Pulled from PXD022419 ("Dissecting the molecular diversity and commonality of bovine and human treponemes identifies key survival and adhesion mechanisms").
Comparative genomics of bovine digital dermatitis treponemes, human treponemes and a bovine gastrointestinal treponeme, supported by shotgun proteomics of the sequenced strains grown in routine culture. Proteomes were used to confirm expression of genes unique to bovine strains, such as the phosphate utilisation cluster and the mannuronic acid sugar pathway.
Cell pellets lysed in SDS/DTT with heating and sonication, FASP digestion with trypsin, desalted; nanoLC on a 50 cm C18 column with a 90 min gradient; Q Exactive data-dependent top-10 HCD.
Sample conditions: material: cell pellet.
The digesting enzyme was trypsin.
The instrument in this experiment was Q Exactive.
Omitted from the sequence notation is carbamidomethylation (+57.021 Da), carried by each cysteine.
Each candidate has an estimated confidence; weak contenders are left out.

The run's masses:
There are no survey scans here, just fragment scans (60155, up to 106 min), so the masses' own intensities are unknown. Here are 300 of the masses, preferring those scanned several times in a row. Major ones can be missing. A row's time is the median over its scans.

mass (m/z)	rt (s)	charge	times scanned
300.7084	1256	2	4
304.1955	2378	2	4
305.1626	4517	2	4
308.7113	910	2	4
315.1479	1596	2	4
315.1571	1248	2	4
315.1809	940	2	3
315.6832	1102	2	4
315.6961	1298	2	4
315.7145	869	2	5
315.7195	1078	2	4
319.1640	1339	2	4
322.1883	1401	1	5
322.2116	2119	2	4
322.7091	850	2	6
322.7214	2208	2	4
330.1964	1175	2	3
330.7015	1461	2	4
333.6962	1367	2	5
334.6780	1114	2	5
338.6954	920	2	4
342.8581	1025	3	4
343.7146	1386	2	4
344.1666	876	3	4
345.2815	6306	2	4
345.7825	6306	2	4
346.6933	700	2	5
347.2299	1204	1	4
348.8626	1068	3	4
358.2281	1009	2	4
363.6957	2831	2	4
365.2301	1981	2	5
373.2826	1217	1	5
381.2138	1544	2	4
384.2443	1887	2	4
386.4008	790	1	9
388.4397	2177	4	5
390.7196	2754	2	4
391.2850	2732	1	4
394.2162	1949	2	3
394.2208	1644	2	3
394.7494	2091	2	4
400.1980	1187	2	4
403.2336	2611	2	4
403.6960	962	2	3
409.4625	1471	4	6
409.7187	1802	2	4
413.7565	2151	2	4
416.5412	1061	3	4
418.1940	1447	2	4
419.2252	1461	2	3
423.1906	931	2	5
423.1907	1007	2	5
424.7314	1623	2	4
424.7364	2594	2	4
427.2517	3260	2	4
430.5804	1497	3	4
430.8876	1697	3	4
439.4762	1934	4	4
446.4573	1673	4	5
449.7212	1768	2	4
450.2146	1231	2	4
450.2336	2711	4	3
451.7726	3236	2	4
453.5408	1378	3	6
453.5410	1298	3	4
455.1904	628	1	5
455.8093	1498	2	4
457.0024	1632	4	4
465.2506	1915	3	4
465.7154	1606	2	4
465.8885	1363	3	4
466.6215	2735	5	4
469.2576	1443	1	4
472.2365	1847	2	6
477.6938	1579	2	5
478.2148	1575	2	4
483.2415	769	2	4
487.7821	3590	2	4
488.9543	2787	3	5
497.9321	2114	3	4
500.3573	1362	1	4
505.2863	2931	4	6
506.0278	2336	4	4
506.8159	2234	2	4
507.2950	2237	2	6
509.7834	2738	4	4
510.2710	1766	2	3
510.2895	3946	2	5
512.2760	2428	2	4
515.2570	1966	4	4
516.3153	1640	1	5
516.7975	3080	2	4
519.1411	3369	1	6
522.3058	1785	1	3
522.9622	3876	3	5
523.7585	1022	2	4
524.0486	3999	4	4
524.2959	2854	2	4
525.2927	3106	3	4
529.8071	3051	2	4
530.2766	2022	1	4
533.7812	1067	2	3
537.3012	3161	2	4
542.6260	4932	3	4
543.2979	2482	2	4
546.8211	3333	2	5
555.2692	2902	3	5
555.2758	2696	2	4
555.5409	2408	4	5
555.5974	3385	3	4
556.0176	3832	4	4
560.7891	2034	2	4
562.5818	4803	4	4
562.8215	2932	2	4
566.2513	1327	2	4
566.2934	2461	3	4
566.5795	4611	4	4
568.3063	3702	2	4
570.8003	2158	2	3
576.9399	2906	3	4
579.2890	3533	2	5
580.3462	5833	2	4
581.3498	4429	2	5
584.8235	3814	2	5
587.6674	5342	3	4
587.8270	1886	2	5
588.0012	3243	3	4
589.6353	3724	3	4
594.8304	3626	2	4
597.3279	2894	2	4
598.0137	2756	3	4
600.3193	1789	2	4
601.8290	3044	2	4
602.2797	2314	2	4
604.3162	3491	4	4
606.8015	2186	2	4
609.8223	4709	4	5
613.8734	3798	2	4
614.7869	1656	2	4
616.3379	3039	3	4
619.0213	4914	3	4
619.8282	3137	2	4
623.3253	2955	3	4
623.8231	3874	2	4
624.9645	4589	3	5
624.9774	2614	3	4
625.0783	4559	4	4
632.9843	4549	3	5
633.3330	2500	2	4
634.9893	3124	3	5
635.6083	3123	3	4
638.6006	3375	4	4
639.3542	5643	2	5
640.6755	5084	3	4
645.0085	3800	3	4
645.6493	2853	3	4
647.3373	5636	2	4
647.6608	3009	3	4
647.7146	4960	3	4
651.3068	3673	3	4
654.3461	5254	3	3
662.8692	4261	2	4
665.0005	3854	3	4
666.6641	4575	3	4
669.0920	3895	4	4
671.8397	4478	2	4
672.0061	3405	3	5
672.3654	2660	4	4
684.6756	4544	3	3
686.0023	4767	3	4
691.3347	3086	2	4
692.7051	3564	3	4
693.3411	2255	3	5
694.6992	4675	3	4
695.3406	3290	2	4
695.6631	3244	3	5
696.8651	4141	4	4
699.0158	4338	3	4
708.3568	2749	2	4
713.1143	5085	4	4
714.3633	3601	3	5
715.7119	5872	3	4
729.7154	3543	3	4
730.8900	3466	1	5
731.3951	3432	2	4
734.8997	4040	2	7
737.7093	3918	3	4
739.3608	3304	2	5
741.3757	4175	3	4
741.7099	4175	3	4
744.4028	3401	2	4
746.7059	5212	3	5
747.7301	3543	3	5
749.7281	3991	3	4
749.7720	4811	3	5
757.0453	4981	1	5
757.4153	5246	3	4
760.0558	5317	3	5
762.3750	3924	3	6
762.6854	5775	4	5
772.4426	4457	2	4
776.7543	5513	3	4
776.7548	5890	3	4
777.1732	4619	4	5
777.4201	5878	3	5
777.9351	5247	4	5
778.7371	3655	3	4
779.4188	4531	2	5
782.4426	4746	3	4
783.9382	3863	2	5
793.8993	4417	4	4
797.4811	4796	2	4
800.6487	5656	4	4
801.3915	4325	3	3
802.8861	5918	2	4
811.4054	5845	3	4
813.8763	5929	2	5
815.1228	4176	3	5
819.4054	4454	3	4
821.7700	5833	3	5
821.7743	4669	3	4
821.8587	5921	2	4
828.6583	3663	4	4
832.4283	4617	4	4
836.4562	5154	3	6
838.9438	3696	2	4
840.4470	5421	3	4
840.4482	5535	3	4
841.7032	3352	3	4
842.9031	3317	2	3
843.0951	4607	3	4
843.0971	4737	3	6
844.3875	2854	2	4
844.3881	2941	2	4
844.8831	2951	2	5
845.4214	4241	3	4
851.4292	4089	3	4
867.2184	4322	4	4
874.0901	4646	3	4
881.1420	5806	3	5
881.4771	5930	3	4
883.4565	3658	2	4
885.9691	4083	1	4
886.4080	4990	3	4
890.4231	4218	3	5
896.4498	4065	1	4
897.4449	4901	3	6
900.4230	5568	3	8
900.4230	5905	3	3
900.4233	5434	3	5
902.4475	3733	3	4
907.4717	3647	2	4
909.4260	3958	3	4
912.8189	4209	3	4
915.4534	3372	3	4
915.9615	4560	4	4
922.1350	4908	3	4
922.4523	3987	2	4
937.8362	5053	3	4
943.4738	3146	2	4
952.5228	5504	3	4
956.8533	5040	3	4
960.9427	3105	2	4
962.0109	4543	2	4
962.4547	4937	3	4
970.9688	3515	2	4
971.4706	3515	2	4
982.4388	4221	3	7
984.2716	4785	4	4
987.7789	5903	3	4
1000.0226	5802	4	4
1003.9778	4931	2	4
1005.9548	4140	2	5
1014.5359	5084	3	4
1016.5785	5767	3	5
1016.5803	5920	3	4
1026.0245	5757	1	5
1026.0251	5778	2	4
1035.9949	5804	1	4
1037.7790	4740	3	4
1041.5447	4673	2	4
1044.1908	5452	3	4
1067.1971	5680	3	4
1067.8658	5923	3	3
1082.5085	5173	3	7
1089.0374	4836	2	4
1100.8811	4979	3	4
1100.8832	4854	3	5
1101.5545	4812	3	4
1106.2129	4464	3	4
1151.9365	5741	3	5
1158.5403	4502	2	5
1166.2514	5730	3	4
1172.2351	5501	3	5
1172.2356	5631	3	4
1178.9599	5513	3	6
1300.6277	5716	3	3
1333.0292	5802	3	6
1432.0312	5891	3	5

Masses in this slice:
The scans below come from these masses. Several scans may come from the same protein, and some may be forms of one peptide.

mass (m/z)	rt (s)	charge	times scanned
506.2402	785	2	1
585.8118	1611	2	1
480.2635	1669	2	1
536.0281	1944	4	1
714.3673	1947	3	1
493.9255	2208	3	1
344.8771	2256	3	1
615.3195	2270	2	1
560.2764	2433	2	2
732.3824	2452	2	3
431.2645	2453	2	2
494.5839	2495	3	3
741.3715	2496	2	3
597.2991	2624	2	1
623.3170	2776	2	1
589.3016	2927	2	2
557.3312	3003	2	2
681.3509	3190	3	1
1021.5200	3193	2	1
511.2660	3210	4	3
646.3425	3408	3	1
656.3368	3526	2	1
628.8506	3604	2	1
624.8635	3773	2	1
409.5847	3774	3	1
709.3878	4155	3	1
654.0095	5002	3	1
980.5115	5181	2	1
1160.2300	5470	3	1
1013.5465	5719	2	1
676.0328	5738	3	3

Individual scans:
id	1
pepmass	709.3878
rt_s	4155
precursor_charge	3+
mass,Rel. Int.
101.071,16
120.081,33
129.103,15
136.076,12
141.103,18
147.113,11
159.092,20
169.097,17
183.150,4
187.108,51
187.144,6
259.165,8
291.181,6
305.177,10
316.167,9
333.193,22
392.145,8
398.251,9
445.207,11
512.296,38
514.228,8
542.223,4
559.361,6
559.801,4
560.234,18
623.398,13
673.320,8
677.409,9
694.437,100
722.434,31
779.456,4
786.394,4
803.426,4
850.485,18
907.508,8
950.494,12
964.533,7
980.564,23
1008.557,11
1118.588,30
Assignments: y1 (147.11); y2 (333.19); y4 (559.36); y6 (803.43); y7 (950.49); y9 (1118.59); y9 2+ (559.80); b4 (398.25); b5 (512.30); b6 2+ (305.18); b7 (722.43); b8 (850.49); b9 (907.51); b10 (1008.56); y1-H2O (129.10); y2-NH3 (316.17); y6-NH3 (786.39); a2 (101.07); a7 (694.44); a10 (980.56); PA-CO internal (141.10); PA internal (169.10); FED internal (392.15); PAFE internal (445.21); PAFED internal (560.23); PAFEDL internal (673.32); imm(F) (120.08); imm(W) (159.09)
Candidate: AGLRNPLQGTPAFEDLLWK
Match confidence: 99%

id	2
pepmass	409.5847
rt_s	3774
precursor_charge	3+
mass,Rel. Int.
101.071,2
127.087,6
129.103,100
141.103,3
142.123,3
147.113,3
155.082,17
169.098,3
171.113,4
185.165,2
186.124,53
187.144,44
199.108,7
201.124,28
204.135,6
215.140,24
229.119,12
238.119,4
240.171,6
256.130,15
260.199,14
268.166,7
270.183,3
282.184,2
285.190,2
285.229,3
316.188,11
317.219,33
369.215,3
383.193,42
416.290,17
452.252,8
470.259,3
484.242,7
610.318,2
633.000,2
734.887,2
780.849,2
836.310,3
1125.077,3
Assignments: y2 (260.20); y3 (317.22); y4 (416.29); b2 (215.14); b3 (316.19); b5 (470.26); b5-H2O (452.25); a2 (187.14); TPG-H2O internal (238.12); TPG internal (256.13); PGI internal (268.17); LVG internal (270.18); VGK internal (285.19); LTPG internal (369.22); PGID internal (383.19)
Candidate: TLTPGIDLVGKL
Match confidence: 99%

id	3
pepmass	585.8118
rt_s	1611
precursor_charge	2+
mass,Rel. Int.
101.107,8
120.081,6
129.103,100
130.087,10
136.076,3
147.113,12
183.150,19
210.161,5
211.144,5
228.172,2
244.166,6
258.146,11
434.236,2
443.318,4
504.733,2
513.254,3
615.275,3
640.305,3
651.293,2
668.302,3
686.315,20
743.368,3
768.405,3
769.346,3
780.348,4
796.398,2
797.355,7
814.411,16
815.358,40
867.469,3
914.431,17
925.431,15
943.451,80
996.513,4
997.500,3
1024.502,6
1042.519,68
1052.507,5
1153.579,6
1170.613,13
Assignments: y1 (147.11); y6 (743.37); y7 (814.41); y8 (943.45); y9 (1042.52); b2 (228.17); b9 (1024.50); y1-H2O (129.10); y1-NH3 (130.09); y7-H2O (796.40); y8-H2O (925.43); y9-NH3 2+ (513.25); b2-H2O (210.16); b2-NH3 (211.14); a1 (101.11); a9 (996.51); prec (1170.61); imm(F) (120.08)
Candidate: KVEAAQFVEK + a sodium ion in place of a proton (+21.982 Da) (site open)
Match confidence: 90%

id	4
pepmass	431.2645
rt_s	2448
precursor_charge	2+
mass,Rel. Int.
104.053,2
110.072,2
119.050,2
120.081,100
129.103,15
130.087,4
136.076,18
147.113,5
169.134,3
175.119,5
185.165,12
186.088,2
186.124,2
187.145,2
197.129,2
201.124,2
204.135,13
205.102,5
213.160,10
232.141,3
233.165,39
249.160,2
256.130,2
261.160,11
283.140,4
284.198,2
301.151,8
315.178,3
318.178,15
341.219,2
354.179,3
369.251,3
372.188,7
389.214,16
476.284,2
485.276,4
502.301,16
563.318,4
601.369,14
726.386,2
Assignments: y1 (147.11); y2 (204.14); y3 (318.18); y4 (389.21); y5 (502.30); y6 (601.37); b2 (261.16); y1-H2O (129.10); y1-NH3 (130.09); y2-H2O (186.12); y3-NH3 (301.15); y4-NH3 (372.19); y5-NH3 (485.28); a2 (233.17); LV-CO internal (185.17); AN internal (186.09); LV internal (213.16); VLA internal (284.20); imm(F) (120.08)
Candidate: FLVLANGK
Match confidence: 98%

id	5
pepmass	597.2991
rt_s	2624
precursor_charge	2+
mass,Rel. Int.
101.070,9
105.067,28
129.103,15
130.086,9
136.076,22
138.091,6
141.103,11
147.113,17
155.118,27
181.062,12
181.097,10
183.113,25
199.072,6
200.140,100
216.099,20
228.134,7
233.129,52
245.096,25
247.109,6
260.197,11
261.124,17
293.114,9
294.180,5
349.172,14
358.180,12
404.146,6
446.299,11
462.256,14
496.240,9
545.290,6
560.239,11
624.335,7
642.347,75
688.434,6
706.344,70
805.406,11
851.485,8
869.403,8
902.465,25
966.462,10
Assignments: y1 (147.11); y3 (349.17); y4 (462.26); y6 (706.34); y7 (869.40); y8 (966.46); b2 (228.13); y1-H2O (129.10); y1-NH3 (130.09); y5-CH4SO (545.29); y6-CH4SO (642.35); y7-CH4SO (805.41); y8-CH4SO (902.47); a2 (200.14); PM[Oxidation]I internal (358.18); PM[Oxidation]ISD internal (560.24); imm(Y) (136.08)
Candidate: NLPYPM[Oxidation]ISDK
Match confidence: 99%

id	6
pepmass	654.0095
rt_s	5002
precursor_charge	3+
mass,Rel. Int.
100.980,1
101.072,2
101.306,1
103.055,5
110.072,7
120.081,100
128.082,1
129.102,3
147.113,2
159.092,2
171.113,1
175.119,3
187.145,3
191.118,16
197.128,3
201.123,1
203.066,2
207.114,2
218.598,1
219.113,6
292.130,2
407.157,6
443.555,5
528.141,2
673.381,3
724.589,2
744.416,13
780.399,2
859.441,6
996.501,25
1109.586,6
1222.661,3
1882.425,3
Assignments: y1 (175.12); y5 (673.38); y6 (744.42); y7 (859.44); y8 (996.50); y9 (1109.59); y10 (1222.66); b2 (219.11); a2 (191.12); GI internal (171.11); DS internal (203.07); SFG internal (292.13); DSFG internal (407.16); imm(Q) (101.07); imm(H) (110.07); imm(F) (120.08); imm(W) (159.09)
Candidate: FADSFGILIHDAWQALR
Match confidence: 99%

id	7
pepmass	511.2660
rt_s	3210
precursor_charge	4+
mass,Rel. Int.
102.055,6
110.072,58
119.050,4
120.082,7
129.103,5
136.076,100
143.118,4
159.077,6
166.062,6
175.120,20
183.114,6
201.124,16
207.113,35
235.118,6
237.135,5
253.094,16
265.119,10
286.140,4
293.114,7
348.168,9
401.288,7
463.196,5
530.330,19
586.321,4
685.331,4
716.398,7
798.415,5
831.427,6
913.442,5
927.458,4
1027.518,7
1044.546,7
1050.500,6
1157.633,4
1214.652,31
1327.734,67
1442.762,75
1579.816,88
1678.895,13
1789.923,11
Assignments: y1 (175.12); y3 (401.29); y4 (530.33); y6 (716.40); y7 (831.43); y9 (1044.55); y10 (1157.63); y11 (1214.65); y12 (1327.73); y13 (1442.76); y14 (1579.82); y15 (1678.90); y9-NH3 (1027.52); y16-H2O (1789.92); a2 (207.11); VH internal (237.14); HD internal (253.09); YE-CO internal (265.12); DLG internal (286.14); YE internal (293.11); imm(E) (102.06); imm(H) (110.07); imm(Y) (136.08)
Candidate: AYEVHDLGIGRDADELLR
Match confidence: 99%

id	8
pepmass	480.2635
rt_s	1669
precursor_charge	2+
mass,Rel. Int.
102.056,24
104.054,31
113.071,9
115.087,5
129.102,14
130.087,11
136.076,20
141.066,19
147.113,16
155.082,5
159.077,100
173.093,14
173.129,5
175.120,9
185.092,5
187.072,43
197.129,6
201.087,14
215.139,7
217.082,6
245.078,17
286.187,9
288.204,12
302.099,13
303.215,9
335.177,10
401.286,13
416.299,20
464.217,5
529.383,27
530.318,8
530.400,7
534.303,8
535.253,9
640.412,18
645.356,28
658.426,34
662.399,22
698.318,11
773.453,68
Assignments: y1 (147.11); y2 (303.22); y3 (416.30); y4 (529.38); y5 (658.43); y6 (773.45); b2 (187.07); b3 (302.10); y1-H2O (129.10); y1-NH3 (130.09); y2-NH3 (286.19); y5-H2O (640.41); a2 (159.08); DE-CO internal (217.08); DE internal (245.08); imm(E) (102.06)
Candidate: DADELLRK
Match confidence: 99%
Probable second peptide in the scan: AGMYAEGMK/2 at m/z 479.21, with y3 (335.18); y4 (464.22); y5 (535.25); y6 (698.32)

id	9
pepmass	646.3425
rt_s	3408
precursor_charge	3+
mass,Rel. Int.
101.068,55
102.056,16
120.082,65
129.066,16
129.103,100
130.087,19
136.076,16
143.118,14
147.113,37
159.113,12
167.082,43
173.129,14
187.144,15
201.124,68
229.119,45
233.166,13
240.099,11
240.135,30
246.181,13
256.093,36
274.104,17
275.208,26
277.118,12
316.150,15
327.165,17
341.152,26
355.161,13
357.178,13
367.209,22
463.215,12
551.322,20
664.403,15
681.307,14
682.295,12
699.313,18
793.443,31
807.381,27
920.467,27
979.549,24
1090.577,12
Assignments: y1 (147.11); y2 (275.21); y4 (551.32); y5 (664.40); y6 (793.44); y8 (979.55); y1-H2O (129.10); y1-NH3 (130.09); y9-NH3 (1090.58); b6-H2O (699.31); SVE internal (316.15); VEQ internal (357.18); imm(E) (102.06); imm(F) (120.08)
Candidate: QMVEQTLQSVELFEKK
Match confidence: 90%

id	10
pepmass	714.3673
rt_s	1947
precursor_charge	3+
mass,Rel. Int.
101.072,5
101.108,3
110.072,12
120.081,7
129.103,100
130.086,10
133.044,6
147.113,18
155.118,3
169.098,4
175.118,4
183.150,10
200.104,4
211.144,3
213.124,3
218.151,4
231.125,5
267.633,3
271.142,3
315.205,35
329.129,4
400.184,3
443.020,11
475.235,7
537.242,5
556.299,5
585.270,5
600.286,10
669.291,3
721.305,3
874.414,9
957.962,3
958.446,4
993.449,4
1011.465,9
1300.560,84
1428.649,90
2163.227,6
Assignments: y1 (147.11); y2 (218.15); y3 (315.21); y4 (475.24); y8 (874.41); y9 (1011.47); y1-H2O (129.10); y1-NH3 (130.09); y9-H2O (993.45); b2-NH3 (211.14); a1 (101.11); AAQ internal (271.14); CPA internal (329.13); EAAQ internal (400.18); imm(Q) (101.07); imm(H) (110.07); imm(F) (120.08); imm(C(cam)) (133.04)
Candidate: KVEAAQFVEKHGDQVCPAK
Match confidence: 90%

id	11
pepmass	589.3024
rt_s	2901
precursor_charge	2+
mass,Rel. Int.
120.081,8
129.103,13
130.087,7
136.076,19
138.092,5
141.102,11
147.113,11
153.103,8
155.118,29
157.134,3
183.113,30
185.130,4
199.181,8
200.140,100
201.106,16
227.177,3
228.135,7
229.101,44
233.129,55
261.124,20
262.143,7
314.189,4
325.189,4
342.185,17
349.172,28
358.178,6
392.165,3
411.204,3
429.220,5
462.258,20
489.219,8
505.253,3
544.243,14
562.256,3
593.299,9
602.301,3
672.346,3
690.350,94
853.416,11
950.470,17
Compared with scan 5, the neutral mass is about 15.99 Da lighter. Shared peaks include scan 5's b2, y1, y3 and y4. Moved by the same mass: that scan's y6 to 690.35, y7 to 853.42, y8 to 950.47.
Assignments: y1 (147.11); y2 (262.14); y3 (349.17); y4 (462.26); y5 (593.30); y6 (690.35); y7 (853.42); y8 (950.47); b2 (228.14); b3 (325.19); y1-H2O (129.10); y1-NH3 (130.09); y6-H2O (672.35); a2 (200.14); PM-CO internal (201.11); PM internal (229.10); PY-CO internal (233.13); PY internal (261.12); PMI internal (342.19); PYP internal (358.18); YPM internal (392.17); PMIS internal (429.22); PYPM internal (489.22); YPMI internal (505.25); PMISD internal (544.24); PYPMI internal (602.30); imm(Y) (136.08)
Candidate: NLPYPMISDK
Match confidence: 99%

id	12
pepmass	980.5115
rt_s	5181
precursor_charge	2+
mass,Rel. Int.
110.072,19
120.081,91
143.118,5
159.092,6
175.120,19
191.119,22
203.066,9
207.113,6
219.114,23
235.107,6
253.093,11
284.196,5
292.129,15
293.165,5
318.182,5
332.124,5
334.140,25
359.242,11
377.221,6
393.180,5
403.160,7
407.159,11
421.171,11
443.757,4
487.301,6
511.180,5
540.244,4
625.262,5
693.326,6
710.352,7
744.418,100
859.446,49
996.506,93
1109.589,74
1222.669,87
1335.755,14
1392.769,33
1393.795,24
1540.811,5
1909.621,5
Same neutral mass as scan 6, in a different charge state, but 3 min later. Recurring here: scan 6's b2, y1, y6, y7, y8, y9 and y10.
Assignments: y1 (175.12); y3 (359.24); y4 (487.30); y6 (744.42); y7 (859.45); y8 (996.51); y9 (1109.59); y10 (1222.67); y11 (1335.76); y12 (1392.77); b2 (219.11); b3 (334.14); b4 (421.17); b6 (625.26); b4-H2O (403.16); a2 (191.12); a4 (393.18); DS internal (203.07); SF-CO internal (207.11); SF internal (235.11); HD internal (253.09); GIL internal (284.20); SFG internal (292.13); FGI internal (318.18); DSFG internal (407.16); imm(H) (110.07); imm(F) (120.08); imm(W) (159.09)
Candidate: FADSFGILIHDAWQALR
Match confidence: 99%

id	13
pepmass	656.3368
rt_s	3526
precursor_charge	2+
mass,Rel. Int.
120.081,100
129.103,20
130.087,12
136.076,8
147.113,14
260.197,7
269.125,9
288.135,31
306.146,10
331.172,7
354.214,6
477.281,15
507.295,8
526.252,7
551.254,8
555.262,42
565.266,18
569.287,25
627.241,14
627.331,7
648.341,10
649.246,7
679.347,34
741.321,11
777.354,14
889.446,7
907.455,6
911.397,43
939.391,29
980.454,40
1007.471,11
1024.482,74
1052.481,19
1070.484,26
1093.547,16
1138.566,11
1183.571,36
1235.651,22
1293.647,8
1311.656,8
Assignments: y1 (147.11); y2 (260.20); y8 (907.46); b3 (306.15); b9 (939.39); b10 (1052.48); y1-H2O (129.10); y1-NH3 (130.09); y7-NH3 (777.35); y8-H2O (889.45); b3-H2O (288.14); a9 (911.40); a10 (1024.48); PNG internal (269.13); imm(F) (120.08)
Candidate: GTFVIDPNGIIK with a calcium ion in place of two protons (+37.947 Da); the site is not settled
Match confidence: 40%
Alternative assignments: something else (60%)

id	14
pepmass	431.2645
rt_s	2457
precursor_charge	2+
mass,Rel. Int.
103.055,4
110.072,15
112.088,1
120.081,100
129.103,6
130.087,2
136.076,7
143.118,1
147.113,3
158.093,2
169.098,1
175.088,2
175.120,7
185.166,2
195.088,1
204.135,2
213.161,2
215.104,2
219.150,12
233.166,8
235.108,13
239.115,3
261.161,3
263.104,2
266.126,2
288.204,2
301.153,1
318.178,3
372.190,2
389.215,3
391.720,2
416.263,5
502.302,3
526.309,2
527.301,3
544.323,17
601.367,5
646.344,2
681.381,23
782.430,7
Same precursor as scan 4 and at about the same time. Recurring here: that scan's b2, y1, y2, y3, y4, y5 and y6.
Assignments: y1 (147.11); y2 (204.14); y3 (318.18); y4 (389.22); y5 (502.30); y6 (601.37); b2 (261.16); y1-H2O (129.10); y1-NH3 (130.09); y3-NH3 (301.15); y4-NH3 (372.19); a2 (233.17); LV-CO internal (185.17); LV internal (213.16); imm(F) (120.08)
Candidate: FLVLANGK
Match confidence: 95%
Probable second peptide in the scan: FVDFTHQQLR/3 at m/z 430.89, with y1 (175.12); y2 (288.20); y3 (416.26); y4 (544.32); y5 (681.38); y6 (782.43)

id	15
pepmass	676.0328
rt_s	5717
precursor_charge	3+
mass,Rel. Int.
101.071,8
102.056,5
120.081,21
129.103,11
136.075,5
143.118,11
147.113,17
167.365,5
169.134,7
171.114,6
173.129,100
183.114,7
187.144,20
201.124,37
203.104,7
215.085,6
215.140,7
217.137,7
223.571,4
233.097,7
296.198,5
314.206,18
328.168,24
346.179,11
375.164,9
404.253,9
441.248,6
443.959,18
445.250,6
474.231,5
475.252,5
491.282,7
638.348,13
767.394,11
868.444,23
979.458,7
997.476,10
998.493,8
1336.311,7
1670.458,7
Assignments: y1 (147.11); y4 (404.25); y5 (491.28); y6 (638.35); y7 (767.39); y8 (868.44); y9 (997.48); b2 (201.12); b3 (314.21); b4 (445.25); y1-H2O (129.10); y9-H2O (979.46); b2-H2O (183.11); b3-H2O (296.20); a2 (173.13); GL-CO internal (143.12); GL internal (171.11); TI-CO internal (187.14); MT-H2O internal (215.09); TI internal (215.14); MT internal (233.10); LMT-H2O internal (328.17); LMT internal (346.18); imm(E) (102.06); imm(F) (120.08)
Candidate: TVLMTILSGLETEFSGTVK
Match confidence: 99%

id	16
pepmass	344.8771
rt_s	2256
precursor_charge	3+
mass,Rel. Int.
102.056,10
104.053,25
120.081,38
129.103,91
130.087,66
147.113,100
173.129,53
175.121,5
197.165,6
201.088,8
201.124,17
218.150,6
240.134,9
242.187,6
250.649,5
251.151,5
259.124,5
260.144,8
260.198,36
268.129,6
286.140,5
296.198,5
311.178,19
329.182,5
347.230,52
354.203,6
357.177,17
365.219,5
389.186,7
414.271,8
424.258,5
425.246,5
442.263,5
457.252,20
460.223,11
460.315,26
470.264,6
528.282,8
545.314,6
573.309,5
Assignments: y1 (147.11); y2 (260.20); y3 (347.23); y4 (460.32); b2 (260.14); b3 (389.19); b4 (460.22); b5 (573.31); y1-H2O (129.10); y1-NH3 (130.09); y2-H2O (242.19); a5 (545.31); LS-CO internal (173.13); EA internal (201.09); LS internal (201.12); KEA internal (329.18); imm(E) (102.06); imm(M) (104.05)
Candidate: MKEALLSLK
Match confidence: 99%

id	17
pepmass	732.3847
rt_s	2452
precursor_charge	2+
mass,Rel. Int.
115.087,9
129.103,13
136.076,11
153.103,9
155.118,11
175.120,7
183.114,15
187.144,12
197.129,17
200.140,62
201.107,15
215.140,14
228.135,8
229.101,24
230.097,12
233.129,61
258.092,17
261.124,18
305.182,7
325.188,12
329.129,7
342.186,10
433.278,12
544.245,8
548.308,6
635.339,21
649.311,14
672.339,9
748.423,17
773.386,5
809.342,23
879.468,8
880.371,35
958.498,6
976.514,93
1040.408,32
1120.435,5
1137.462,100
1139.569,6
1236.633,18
Compared with scan 11, this peptide measures about 286.16 Da heavier. The peaks in common include scan 11's b2 and b3. Shifted by that mass: that scan's y1 to 433.28 (y4 here), y2 to 548.31 (y5 here), y3 to 635.34 (y6 here), y4 to 748.42 (y7 here), y5 to 879.47 (y8 here).
Assignments: y3 (305.18); y4 (433.28); y5 (548.31); y6 (635.34); y7 (748.42); y8 (879.47); y9 (976.51); y11 (1236.63); b2 (228.14); b3 (325.19); y1-H2O (129.10); y9-H2O (958.50); a2 (200.14); PMI internal (342.19); PMISD internal (544.25); PMISDK internal (672.34); imm(Y) (136.08)
Candidate: NLPYPMISDKTGK
Match confidence: 99%
Probable second peptide in the scan: ITIPCACGGTMQR/2 at m/z 732.84, with y1 (175.12); b2 (215.14); y6 (649.31); y7 (809.34); y9 (1040.41); y10 (1137.46)

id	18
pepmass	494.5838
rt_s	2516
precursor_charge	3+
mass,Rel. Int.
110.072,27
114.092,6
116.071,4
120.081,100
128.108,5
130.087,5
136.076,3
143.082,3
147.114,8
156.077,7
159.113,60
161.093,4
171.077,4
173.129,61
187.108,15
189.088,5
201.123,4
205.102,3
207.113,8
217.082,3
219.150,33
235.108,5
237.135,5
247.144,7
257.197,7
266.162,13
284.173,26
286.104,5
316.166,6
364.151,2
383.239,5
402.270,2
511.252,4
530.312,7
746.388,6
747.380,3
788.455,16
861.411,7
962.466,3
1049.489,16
Assignments: y1 (147.11); y2 (284.17); y3 (383.24); y4 (530.31); y6 (746.39); y7 (861.41); y8 (962.47); y9 (1049.49); b2 (247.14); y1-NH3 (130.09); y2-H2O (266.16); b3-H2O (316.17); a2 (219.15); SV-CO internal (159.11); ST-CO internal (161.09); ST-H2O internal (171.08); SV internal (187.11); ST internal (189.09); FS-CO internal (207.11); TD internal (217.08); FS internal (235.11); VH internal (237.14); SEF internal (364.15); imm(H) (110.07); imm(F) (120.08)
Candidate: VFSVSTDSEFVHK
Match confidence: 99%

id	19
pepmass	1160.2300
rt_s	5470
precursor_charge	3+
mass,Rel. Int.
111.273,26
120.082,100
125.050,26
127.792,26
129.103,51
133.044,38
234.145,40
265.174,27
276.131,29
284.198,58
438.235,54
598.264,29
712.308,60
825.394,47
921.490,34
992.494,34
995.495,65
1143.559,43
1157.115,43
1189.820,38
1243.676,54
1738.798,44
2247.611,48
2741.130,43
Assignments: y2 (234.15); y4 (438.24); y5 (598.26); y6 (712.31); y7 (825.39); y9 (995.50); b3 (284.20); b12 (1243.68); y1-H2O (129.10); imm(F) (120.08); imm(C(cam)) (133.04)
Candidate: IGLVFQSADAQILGDTVFDDCAFGLLNCGFSK
Match confidence: 90%

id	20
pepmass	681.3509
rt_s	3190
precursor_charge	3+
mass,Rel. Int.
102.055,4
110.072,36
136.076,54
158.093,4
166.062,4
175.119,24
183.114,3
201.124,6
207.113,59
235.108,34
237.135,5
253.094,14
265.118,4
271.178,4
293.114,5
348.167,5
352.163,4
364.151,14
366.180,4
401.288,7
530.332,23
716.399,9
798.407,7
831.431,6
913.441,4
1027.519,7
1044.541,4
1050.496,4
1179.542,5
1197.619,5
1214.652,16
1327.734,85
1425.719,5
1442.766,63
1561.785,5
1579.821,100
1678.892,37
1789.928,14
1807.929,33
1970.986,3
Same neutral mass as scan 7, in a different charge state and at about the same time. Shared peaks include scan 7's y4, y6, y9, y11, y12, y13, y14 and y15.
Assignments: y1 (175.12); y3 (401.29); y4 (530.33); y6 (716.40); y9 (1044.54); y11 (1214.65); y12 (1327.73); y13 (1442.77); y14 (1579.82); y15 (1678.89); y16 (1807.93); y17 (1970.99); b2 (235.11); b3 (364.15); y1-NH3 (158.09); y2-NH3 (271.18); y9-NH3 (1027.52); y11-NH3 (1197.62); y16-H2O (1789.93); a2 (207.11); VH internal (237.14); HD internal (253.09); YE-CO internal (265.12); YE internal (293.11); EVH-H2O internal (348.17); VHD internal (352.16); EVH internal (366.18); imm(E) (102.06); imm(H) (110.07); imm(Y) (136.08)
Candidate: AYEVHDLGIGRDADELLR
Match confidence: 99%

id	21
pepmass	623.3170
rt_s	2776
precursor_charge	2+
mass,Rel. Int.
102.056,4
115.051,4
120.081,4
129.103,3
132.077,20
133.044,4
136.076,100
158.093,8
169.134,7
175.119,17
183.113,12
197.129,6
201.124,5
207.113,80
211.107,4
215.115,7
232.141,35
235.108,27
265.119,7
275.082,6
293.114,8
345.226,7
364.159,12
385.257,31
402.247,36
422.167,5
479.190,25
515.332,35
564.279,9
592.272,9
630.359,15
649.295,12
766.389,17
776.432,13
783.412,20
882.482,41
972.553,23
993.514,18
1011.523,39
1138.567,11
Compared with scan 20, this peptide measures about 796.41 Da lighter. Recurring here: scan 20's b2 and y1. Moved by the same mass: scan 20's y14 to 783.41 (y7 here), y15 to 882.48 (y8 here), y16 to 1011.52 (y9 here).
Assignments: y1 (175.12); y2 (232.14); y3 (345.23); y4 (402.25); y5 (515.33); y6 (630.36); y7 (783.41); y8 (882.48); y9 (1011.52); b2 (235.11); y1-NH3 (158.09); y2-NH3 (215.12); y7-NH3 (766.39); y9-H2O (993.51); a2 (207.11); YE-CO internal (265.12); YE internal (293.11); imm(E) (102.06); imm(Y) (136.08)
Candidate: AYEVH[Oxidation]DLGIGR
Match confidence: 90%

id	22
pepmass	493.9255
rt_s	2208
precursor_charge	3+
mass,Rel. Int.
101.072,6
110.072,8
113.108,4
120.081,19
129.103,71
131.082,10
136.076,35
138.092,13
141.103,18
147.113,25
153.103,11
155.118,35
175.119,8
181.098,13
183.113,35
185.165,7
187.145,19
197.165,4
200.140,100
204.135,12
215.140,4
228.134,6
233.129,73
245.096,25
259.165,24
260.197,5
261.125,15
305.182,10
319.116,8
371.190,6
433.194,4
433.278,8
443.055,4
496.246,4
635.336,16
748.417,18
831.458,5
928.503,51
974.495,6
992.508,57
Against scan 17, the neutral mass is about 16.00 Da heavier. Shared peaks include scan 17's b2, y3, y4, y6 and y7. Moved by the same mass: scan 17's y9 to 992.51.
Assignments: y1 (147.11); y2 (204.14); y3 (305.18); y4 (433.28); y6 (635.34); y7 (748.42); y9 (992.51); b2 (228.13); y1-H2O (129.10); y8-CH4SO (831.46); y9-H2O (974.50); a2 (200.14); imm(Y) (136.08)
Candidate: NLPYPM[Oxidation]ISDKTGK
Match confidence: 99%

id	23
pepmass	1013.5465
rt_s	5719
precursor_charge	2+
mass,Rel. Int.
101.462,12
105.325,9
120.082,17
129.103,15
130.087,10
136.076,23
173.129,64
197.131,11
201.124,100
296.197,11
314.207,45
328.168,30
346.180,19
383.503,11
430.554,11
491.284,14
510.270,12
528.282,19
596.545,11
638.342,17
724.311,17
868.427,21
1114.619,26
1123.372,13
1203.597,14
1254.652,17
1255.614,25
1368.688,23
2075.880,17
Same neutral mass as scan 15, at another charge and at about the same time. Shared peaks include that scan's b2, b3, y5, y6 and y8.
Assignments: y5 (491.28); y6 (638.34); y8 (868.43); b2 (201.12); b3 (314.21); y1-H2O (129.10); y1-NH3 (130.09); b3-H2O (296.20); b5-H2O (528.28); a2 (173.13); LMT-H2O internal (328.17); LMT internal (346.18); imm(F) (120.08)
Candidate: TVLMTILSGLETEFSGTVK
Match confidence: 90%

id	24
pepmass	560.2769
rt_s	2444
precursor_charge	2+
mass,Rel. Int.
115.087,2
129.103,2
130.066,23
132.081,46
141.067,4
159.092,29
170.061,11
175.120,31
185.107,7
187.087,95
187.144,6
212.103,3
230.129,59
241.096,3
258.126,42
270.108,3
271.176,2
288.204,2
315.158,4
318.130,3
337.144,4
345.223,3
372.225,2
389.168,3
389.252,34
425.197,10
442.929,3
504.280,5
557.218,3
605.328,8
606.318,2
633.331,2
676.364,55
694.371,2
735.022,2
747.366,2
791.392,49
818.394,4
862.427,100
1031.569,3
Assignments: y1 (175.12); y2 (288.20); y3 (389.25); y4 (504.28); y5 (605.33); y6 (676.36); y7 (791.39); y8 (862.43); b2 (258.13); y2-NH3 (271.18); y3-NH3 (372.23); a2 (230.13); TDT internal (318.13); ATDT internal (389.17); imm(W) (159.09)
Candidate: AWADATDTIR
Match confidence: 98%

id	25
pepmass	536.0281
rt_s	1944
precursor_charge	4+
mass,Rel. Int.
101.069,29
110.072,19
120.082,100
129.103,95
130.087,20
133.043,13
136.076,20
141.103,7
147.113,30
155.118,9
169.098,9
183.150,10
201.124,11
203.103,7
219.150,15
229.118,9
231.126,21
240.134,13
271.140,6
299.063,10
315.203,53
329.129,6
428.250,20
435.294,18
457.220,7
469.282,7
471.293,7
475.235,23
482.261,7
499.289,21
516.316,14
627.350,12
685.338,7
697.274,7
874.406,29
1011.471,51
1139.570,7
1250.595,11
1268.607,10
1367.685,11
Same neutral mass as scan 10, at another charge and at about the same time. The peaks in common include that scan's y1, y3, y4, y8 and y9.
Assignments: y1 (147.11); y3 (315.20); y4 (475.24); y8 (874.41); y9 (1011.47); y10 (1139.57); y11 (1268.61); y12 (1367.69); b4 (428.25); b5 (499.29); b6 (627.35); y1-H2O (129.10); y1-NH3 (130.09); y2-NH3 (201.12); y4-H2O (457.22); y6-NH3 (685.34); y11-H2O (1250.60); b5-NH3 (482.26); a5 (471.29); PA-CO internal (141.10); PA internal (169.10); VE internal (229.12); AAQ internal (271.14); CPA internal (329.13); imm(H) (110.07); imm(F) (120.08); imm(C(cam)) (133.04)
Candidate: KVEAAQFVEKHGDQVCPAK
Match confidence: 99%

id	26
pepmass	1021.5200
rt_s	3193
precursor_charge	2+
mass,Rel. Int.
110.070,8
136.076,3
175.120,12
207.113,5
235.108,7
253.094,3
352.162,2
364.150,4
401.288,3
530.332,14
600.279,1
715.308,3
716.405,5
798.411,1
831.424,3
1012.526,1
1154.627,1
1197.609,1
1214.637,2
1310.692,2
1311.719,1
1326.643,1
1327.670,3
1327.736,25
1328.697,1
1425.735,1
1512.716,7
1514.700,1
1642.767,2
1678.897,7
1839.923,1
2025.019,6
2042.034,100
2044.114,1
The same neutral mass as scan 20, in a different charge state and at about the same time. Recurring here: scan 20's b2, b3, y1, y3, y4, y6, y12 and y15.
Assignments: y1 (175.12); y3 (401.29); y4 (530.33); y6 (716.41); y7 (831.42); y12 (1327.74); y15 (1678.90); b2 (235.11); b3 (364.15); b5 (600.28); b6 (715.31); b12 (1326.64); b14 (1512.72); y13-NH3 (1425.74); a2 (207.11); prec-H2O 2+ (1012.53); prec (2042.03); HD internal (253.09); VHD internal (352.16); imm(H) (110.07); imm(Y) (136.08)
Candidate: AYEVHDLGIGRDADELLR
Match confidence: 99%

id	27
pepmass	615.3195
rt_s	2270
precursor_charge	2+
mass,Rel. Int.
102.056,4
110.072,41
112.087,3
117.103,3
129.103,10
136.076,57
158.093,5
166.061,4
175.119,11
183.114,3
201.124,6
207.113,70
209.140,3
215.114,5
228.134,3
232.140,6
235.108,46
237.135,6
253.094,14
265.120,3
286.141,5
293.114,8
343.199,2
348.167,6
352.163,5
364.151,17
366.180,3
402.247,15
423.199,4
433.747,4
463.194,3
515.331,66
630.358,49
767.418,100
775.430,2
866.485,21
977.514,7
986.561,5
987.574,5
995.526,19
Relative to scan 21, this peptide measures about 16.00 Da lighter. Shared peaks include that scan's b2, y1, y2, y4, y5 and y6. Moved by the same mass: that scan's y7 to 767.42, y8 to 866.49, y9 to 995.53.
Assignments: y1 (175.12); y2 (232.14); y4 (402.25); y5 (515.33); y6 (630.36); y7 (767.42); y8 (866.49); y8 2+ (433.75); y9 (995.53); b2 (235.11); b3 (364.15); y1-NH3 (158.09); y2-NH3 (215.11); y9-H2O (977.51); a2 (207.11); VH-CO internal (209.14); GIG internal (228.13); VH internal (237.14); HD internal (253.09); YE-CO internal (265.12); DLG internal (286.14); YE internal (293.11); EVH-H2O internal (348.17); VHD internal (352.16); EVH internal (366.18); HDLG internal (423.20); imm(E) (102.06); imm(H) (110.07); imm(R-NH3) (112.09); imm(Y) (136.08)
Candidate: AYEVHDLGIGR
Match confidence: 99%

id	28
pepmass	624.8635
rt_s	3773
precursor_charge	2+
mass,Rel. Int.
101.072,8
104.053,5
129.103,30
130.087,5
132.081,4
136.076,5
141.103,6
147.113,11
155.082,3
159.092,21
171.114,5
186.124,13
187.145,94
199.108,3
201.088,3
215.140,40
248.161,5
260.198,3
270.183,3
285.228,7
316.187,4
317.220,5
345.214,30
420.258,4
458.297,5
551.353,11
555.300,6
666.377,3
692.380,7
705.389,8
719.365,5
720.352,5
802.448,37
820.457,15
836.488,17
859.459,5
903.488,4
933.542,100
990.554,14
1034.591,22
Against scan 2, this peptide measures about 21.98 Da heavier. The peaks in common include that scan's b2, b3, y2 and y3.
Assignments: y2 (260.20); y3 (317.22); y6 (666.38); y8 (836.49); y9 (933.54); y10 (1034.59); b2 (215.14); b3 (316.19); b7 (720.35); a2 (187.15); PG internal (155.08); GI internal (171.11); GK internal (186.12); TP internal (199.11); LVG internal (270.18)
Candidate: TLTPGIDLVGKL with a sodium ion in place of a proton (+21.982 Da) (unlocalised)
Match confidence: 90%

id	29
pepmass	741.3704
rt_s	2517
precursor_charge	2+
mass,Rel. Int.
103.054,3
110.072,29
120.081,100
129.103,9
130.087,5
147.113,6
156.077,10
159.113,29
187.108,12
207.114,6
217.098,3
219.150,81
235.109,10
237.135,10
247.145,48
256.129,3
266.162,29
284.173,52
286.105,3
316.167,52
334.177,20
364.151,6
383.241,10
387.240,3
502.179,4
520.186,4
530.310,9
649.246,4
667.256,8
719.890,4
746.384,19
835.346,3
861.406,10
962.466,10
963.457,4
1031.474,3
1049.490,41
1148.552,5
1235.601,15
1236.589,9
The same neutral mass as scan 18, at another charge and at about the same time. Recurring here: scan 18's y1, y2, y3, y4, y6, y7, y8 and y9.
Assignments: y1 (147.11); y2 (284.17); y3 (383.24); y4 (530.31); y6 (746.38); y7 (861.41); y8 (962.47); y9 (1049.49); y10 (1148.55); y11 (1235.60); b2 (247.15); b3 (334.18); y1-H2O (129.10); y1-NH3 (130.09); y2-H2O (266.16); y9-H2O (1031.47); b3-H2O (316.17); a2 (219.15); SV-CO internal (159.11); SV internal (187.11); FS-CO internal (207.11); FS-H2O internal (217.10); FS internal (235.11); VH internal (237.14); SEF internal (364.15); imm(H) (110.07); imm(F) (120.08)
Candidate: VFSVSTDSEFVHK
Match confidence: 99%

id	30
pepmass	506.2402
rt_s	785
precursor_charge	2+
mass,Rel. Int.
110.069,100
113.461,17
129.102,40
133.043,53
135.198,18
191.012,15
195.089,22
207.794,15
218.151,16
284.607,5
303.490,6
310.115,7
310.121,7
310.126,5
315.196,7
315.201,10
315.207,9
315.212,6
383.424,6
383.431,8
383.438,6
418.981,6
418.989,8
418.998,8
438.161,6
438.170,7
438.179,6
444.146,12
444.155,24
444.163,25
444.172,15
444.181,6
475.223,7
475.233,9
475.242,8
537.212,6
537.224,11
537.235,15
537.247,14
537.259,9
Relative to scan 10, this peptide measures about 1129.61 Da lighter. Recurring here: that scan's y2, y3 and y4.
Assignments: y2 (218.15); y3 (315.20); y4 (475.23); b2 (195.09); b3 (310.12); b4 (438.17); b5 (537.25); y1-H2O (129.10); imm(H) (110.07); imm(C(cam)) (133.04)
Candidate: HGDQVCPAK
Match confidence: 99%

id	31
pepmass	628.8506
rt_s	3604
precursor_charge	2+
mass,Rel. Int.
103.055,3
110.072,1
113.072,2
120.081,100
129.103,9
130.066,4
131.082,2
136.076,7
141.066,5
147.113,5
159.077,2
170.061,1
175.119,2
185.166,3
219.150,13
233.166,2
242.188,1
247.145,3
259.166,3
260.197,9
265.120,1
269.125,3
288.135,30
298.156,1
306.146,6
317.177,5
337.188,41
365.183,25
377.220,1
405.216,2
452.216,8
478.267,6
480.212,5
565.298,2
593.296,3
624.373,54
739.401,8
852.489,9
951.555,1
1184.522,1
Assignments: y1 (147.11); y2 (260.20); y6 (624.37); y7 (739.40); y8 (852.49); y9 (951.56); b2 (159.08); b3 (306.15); b4 (405.22); y1-H2O (129.10); y2-H2O (242.19); b2-H2O (141.07); b3-H2O (288.14); a2 (131.08); a4 (377.22); FV-CO internal (219.15); FV internal (247.15); PN[Ammonia-loss]GI internal (365.18); PN[Ammonia-loss]GII internal (478.27); imm(F) (120.08)
Candidate: GTFVIDPN[Ammonia-loss]GIIK
Match confidence: 70%
Alternative assignments: something else (30%)

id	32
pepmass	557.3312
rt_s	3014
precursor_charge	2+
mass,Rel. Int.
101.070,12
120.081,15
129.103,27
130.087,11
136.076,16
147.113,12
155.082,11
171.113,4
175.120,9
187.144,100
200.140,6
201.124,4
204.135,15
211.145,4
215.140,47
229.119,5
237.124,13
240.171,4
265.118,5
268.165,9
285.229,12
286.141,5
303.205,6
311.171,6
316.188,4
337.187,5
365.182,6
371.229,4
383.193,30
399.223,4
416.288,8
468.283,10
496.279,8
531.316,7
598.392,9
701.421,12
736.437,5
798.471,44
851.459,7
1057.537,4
Compared with scan 2, this peptide measures about 113.08 Da lighter. Shared peaks include scan 2's b2 and b3. Shifted by that mass: scan 2's y2 to 147.11 (y1 here), y3 to 204.14 (y2 here), y4 to 303.21 (y3 here).
Assignments: y1 (147.11); y2 (204.14); y3 (303.21); y4 (416.29); y5 (531.32); y7 (701.42); y8 (798.47); b2 (215.14); b3 (316.19); y1-H2O (129.10); y1-NH3 (130.09); a2 (187.14); PG internal (155.08); GI internal (171.11); ID-CO internal (201.12); ID internal (229.12); PGI internal (268.17); GID internal (286.14); PGID internal (383.19); GIDL internal (399.22); PGIDL internal (496.28)
Candidate: TLTPGIDLVGK
Match confidence: 99%

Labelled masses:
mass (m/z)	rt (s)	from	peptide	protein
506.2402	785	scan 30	HGDQVCPAK	ahpC
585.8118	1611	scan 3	KVEAAQFVEK with a sodium ion in place of a proton (+21.982 Da) (unlocalised)	ahpC
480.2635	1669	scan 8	DADELLRK	ahpC
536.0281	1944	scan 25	KVEAAQFVEKHGDQVCPAK	ahpC
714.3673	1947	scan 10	KVEAAQFVEKHGDQVCPAK	ahpC
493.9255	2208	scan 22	NLPYPM[Oxidation]ISDKTGK	ahpC
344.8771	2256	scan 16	MKEALLSLK	ABC transporter ATP-binding protein (A0A7H8VSK8)
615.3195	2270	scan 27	AYEVHDLGIGR	ahpC
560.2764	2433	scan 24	AWADATDTIR	ahpC
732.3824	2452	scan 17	NLPYPMISDKTGK	ahpC
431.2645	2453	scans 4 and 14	FLVLANGK	ABC transporter ATP-binding protein (A0A7H8VSK8)
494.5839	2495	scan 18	VFSVSTDSEFVHK	ahpC
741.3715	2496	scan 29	VFSVSTDSEFVHK	ahpC
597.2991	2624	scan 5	NLPYPM[Oxidation]ISDK	ahpC
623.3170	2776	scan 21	AYEVH[Oxidation]DLGIGR	ahpC
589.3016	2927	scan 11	NLPYPMISDK	ahpC
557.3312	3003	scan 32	TLTPGIDLVGK	ahpC
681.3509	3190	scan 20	AYEVHDLGIGRDADELLR	ahpC
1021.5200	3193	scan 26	AYEVHDLGIGRDADELLR	ahpC
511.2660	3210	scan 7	AYEVHDLGIGRDADELLR	ahpC
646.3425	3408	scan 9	QMVEQTLQSVELFEKK	ABC transporter ATP-binding protein (A0A7H8VSK8)
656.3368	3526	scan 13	GTFVIDPNGIIK, carrying a calcium ion in place of two protons (+37.947 Da) at an undetermined site (only a guess)	ahpC, if the peptide is right
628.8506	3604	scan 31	GTFVIDPN[Ammonia-loss]GIIK (uncertain)	ahpC, if the peptide is right
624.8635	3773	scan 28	TLTPGIDLVGKL plus a sodium ion in place of a proton (+21.982 Da), site not determined	ahpC
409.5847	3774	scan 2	TLTPGIDLVGKL	ahpC
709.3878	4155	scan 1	AGLRNPLQGTPAFEDLLWK	ABC transporter ATP-binding protein (A0A7H8VSK8)
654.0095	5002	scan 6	FADSFGILIHDAWQALR	ahpC
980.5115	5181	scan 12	FADSFGILIHDAWQALR	ahpC
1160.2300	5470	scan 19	IGLVFQSADAQILGDTVFDDCAFGLLNCGFSK	ABC transporter ATP-binding protein (A0A7H8VSK8)
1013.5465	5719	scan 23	TVLMTILSGLETEFSGTVK	ABC transporter ATP-binding protein (A0A7H8VSK8)
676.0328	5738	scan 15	TVLMTILSGLETEFSGTVK	ABC transporter ATP-binding protein (A0A7H8VSK8)

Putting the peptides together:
- Scans 1, 4, 9, 14, 15, 16, 19 and 23: 6 peptides of ABC transporter ATP-binding protein (FUT82_14155, A0A7H8VSK8, Treponema phagedenis). These scans cover residues 1-9, 45-63, 70-101, 106-121, 197-204 and 223-241 of its 241 residues.
- Scans 2, 3, 5, 6, 7, 8, 10, 11, 12, 17, 18, 20, 21, 22, 24, 25, 26, 27, 28, 29, 30 and 32: 13 peptides of Alkyl hydroperoxide reductase C (ahpC, A0A0B7GXQ1, Treponema phagedenis). These scans cover residues 71-123, 136-172 and 179-190 of its 190 residues. Scans 13 and 31 may belong here too.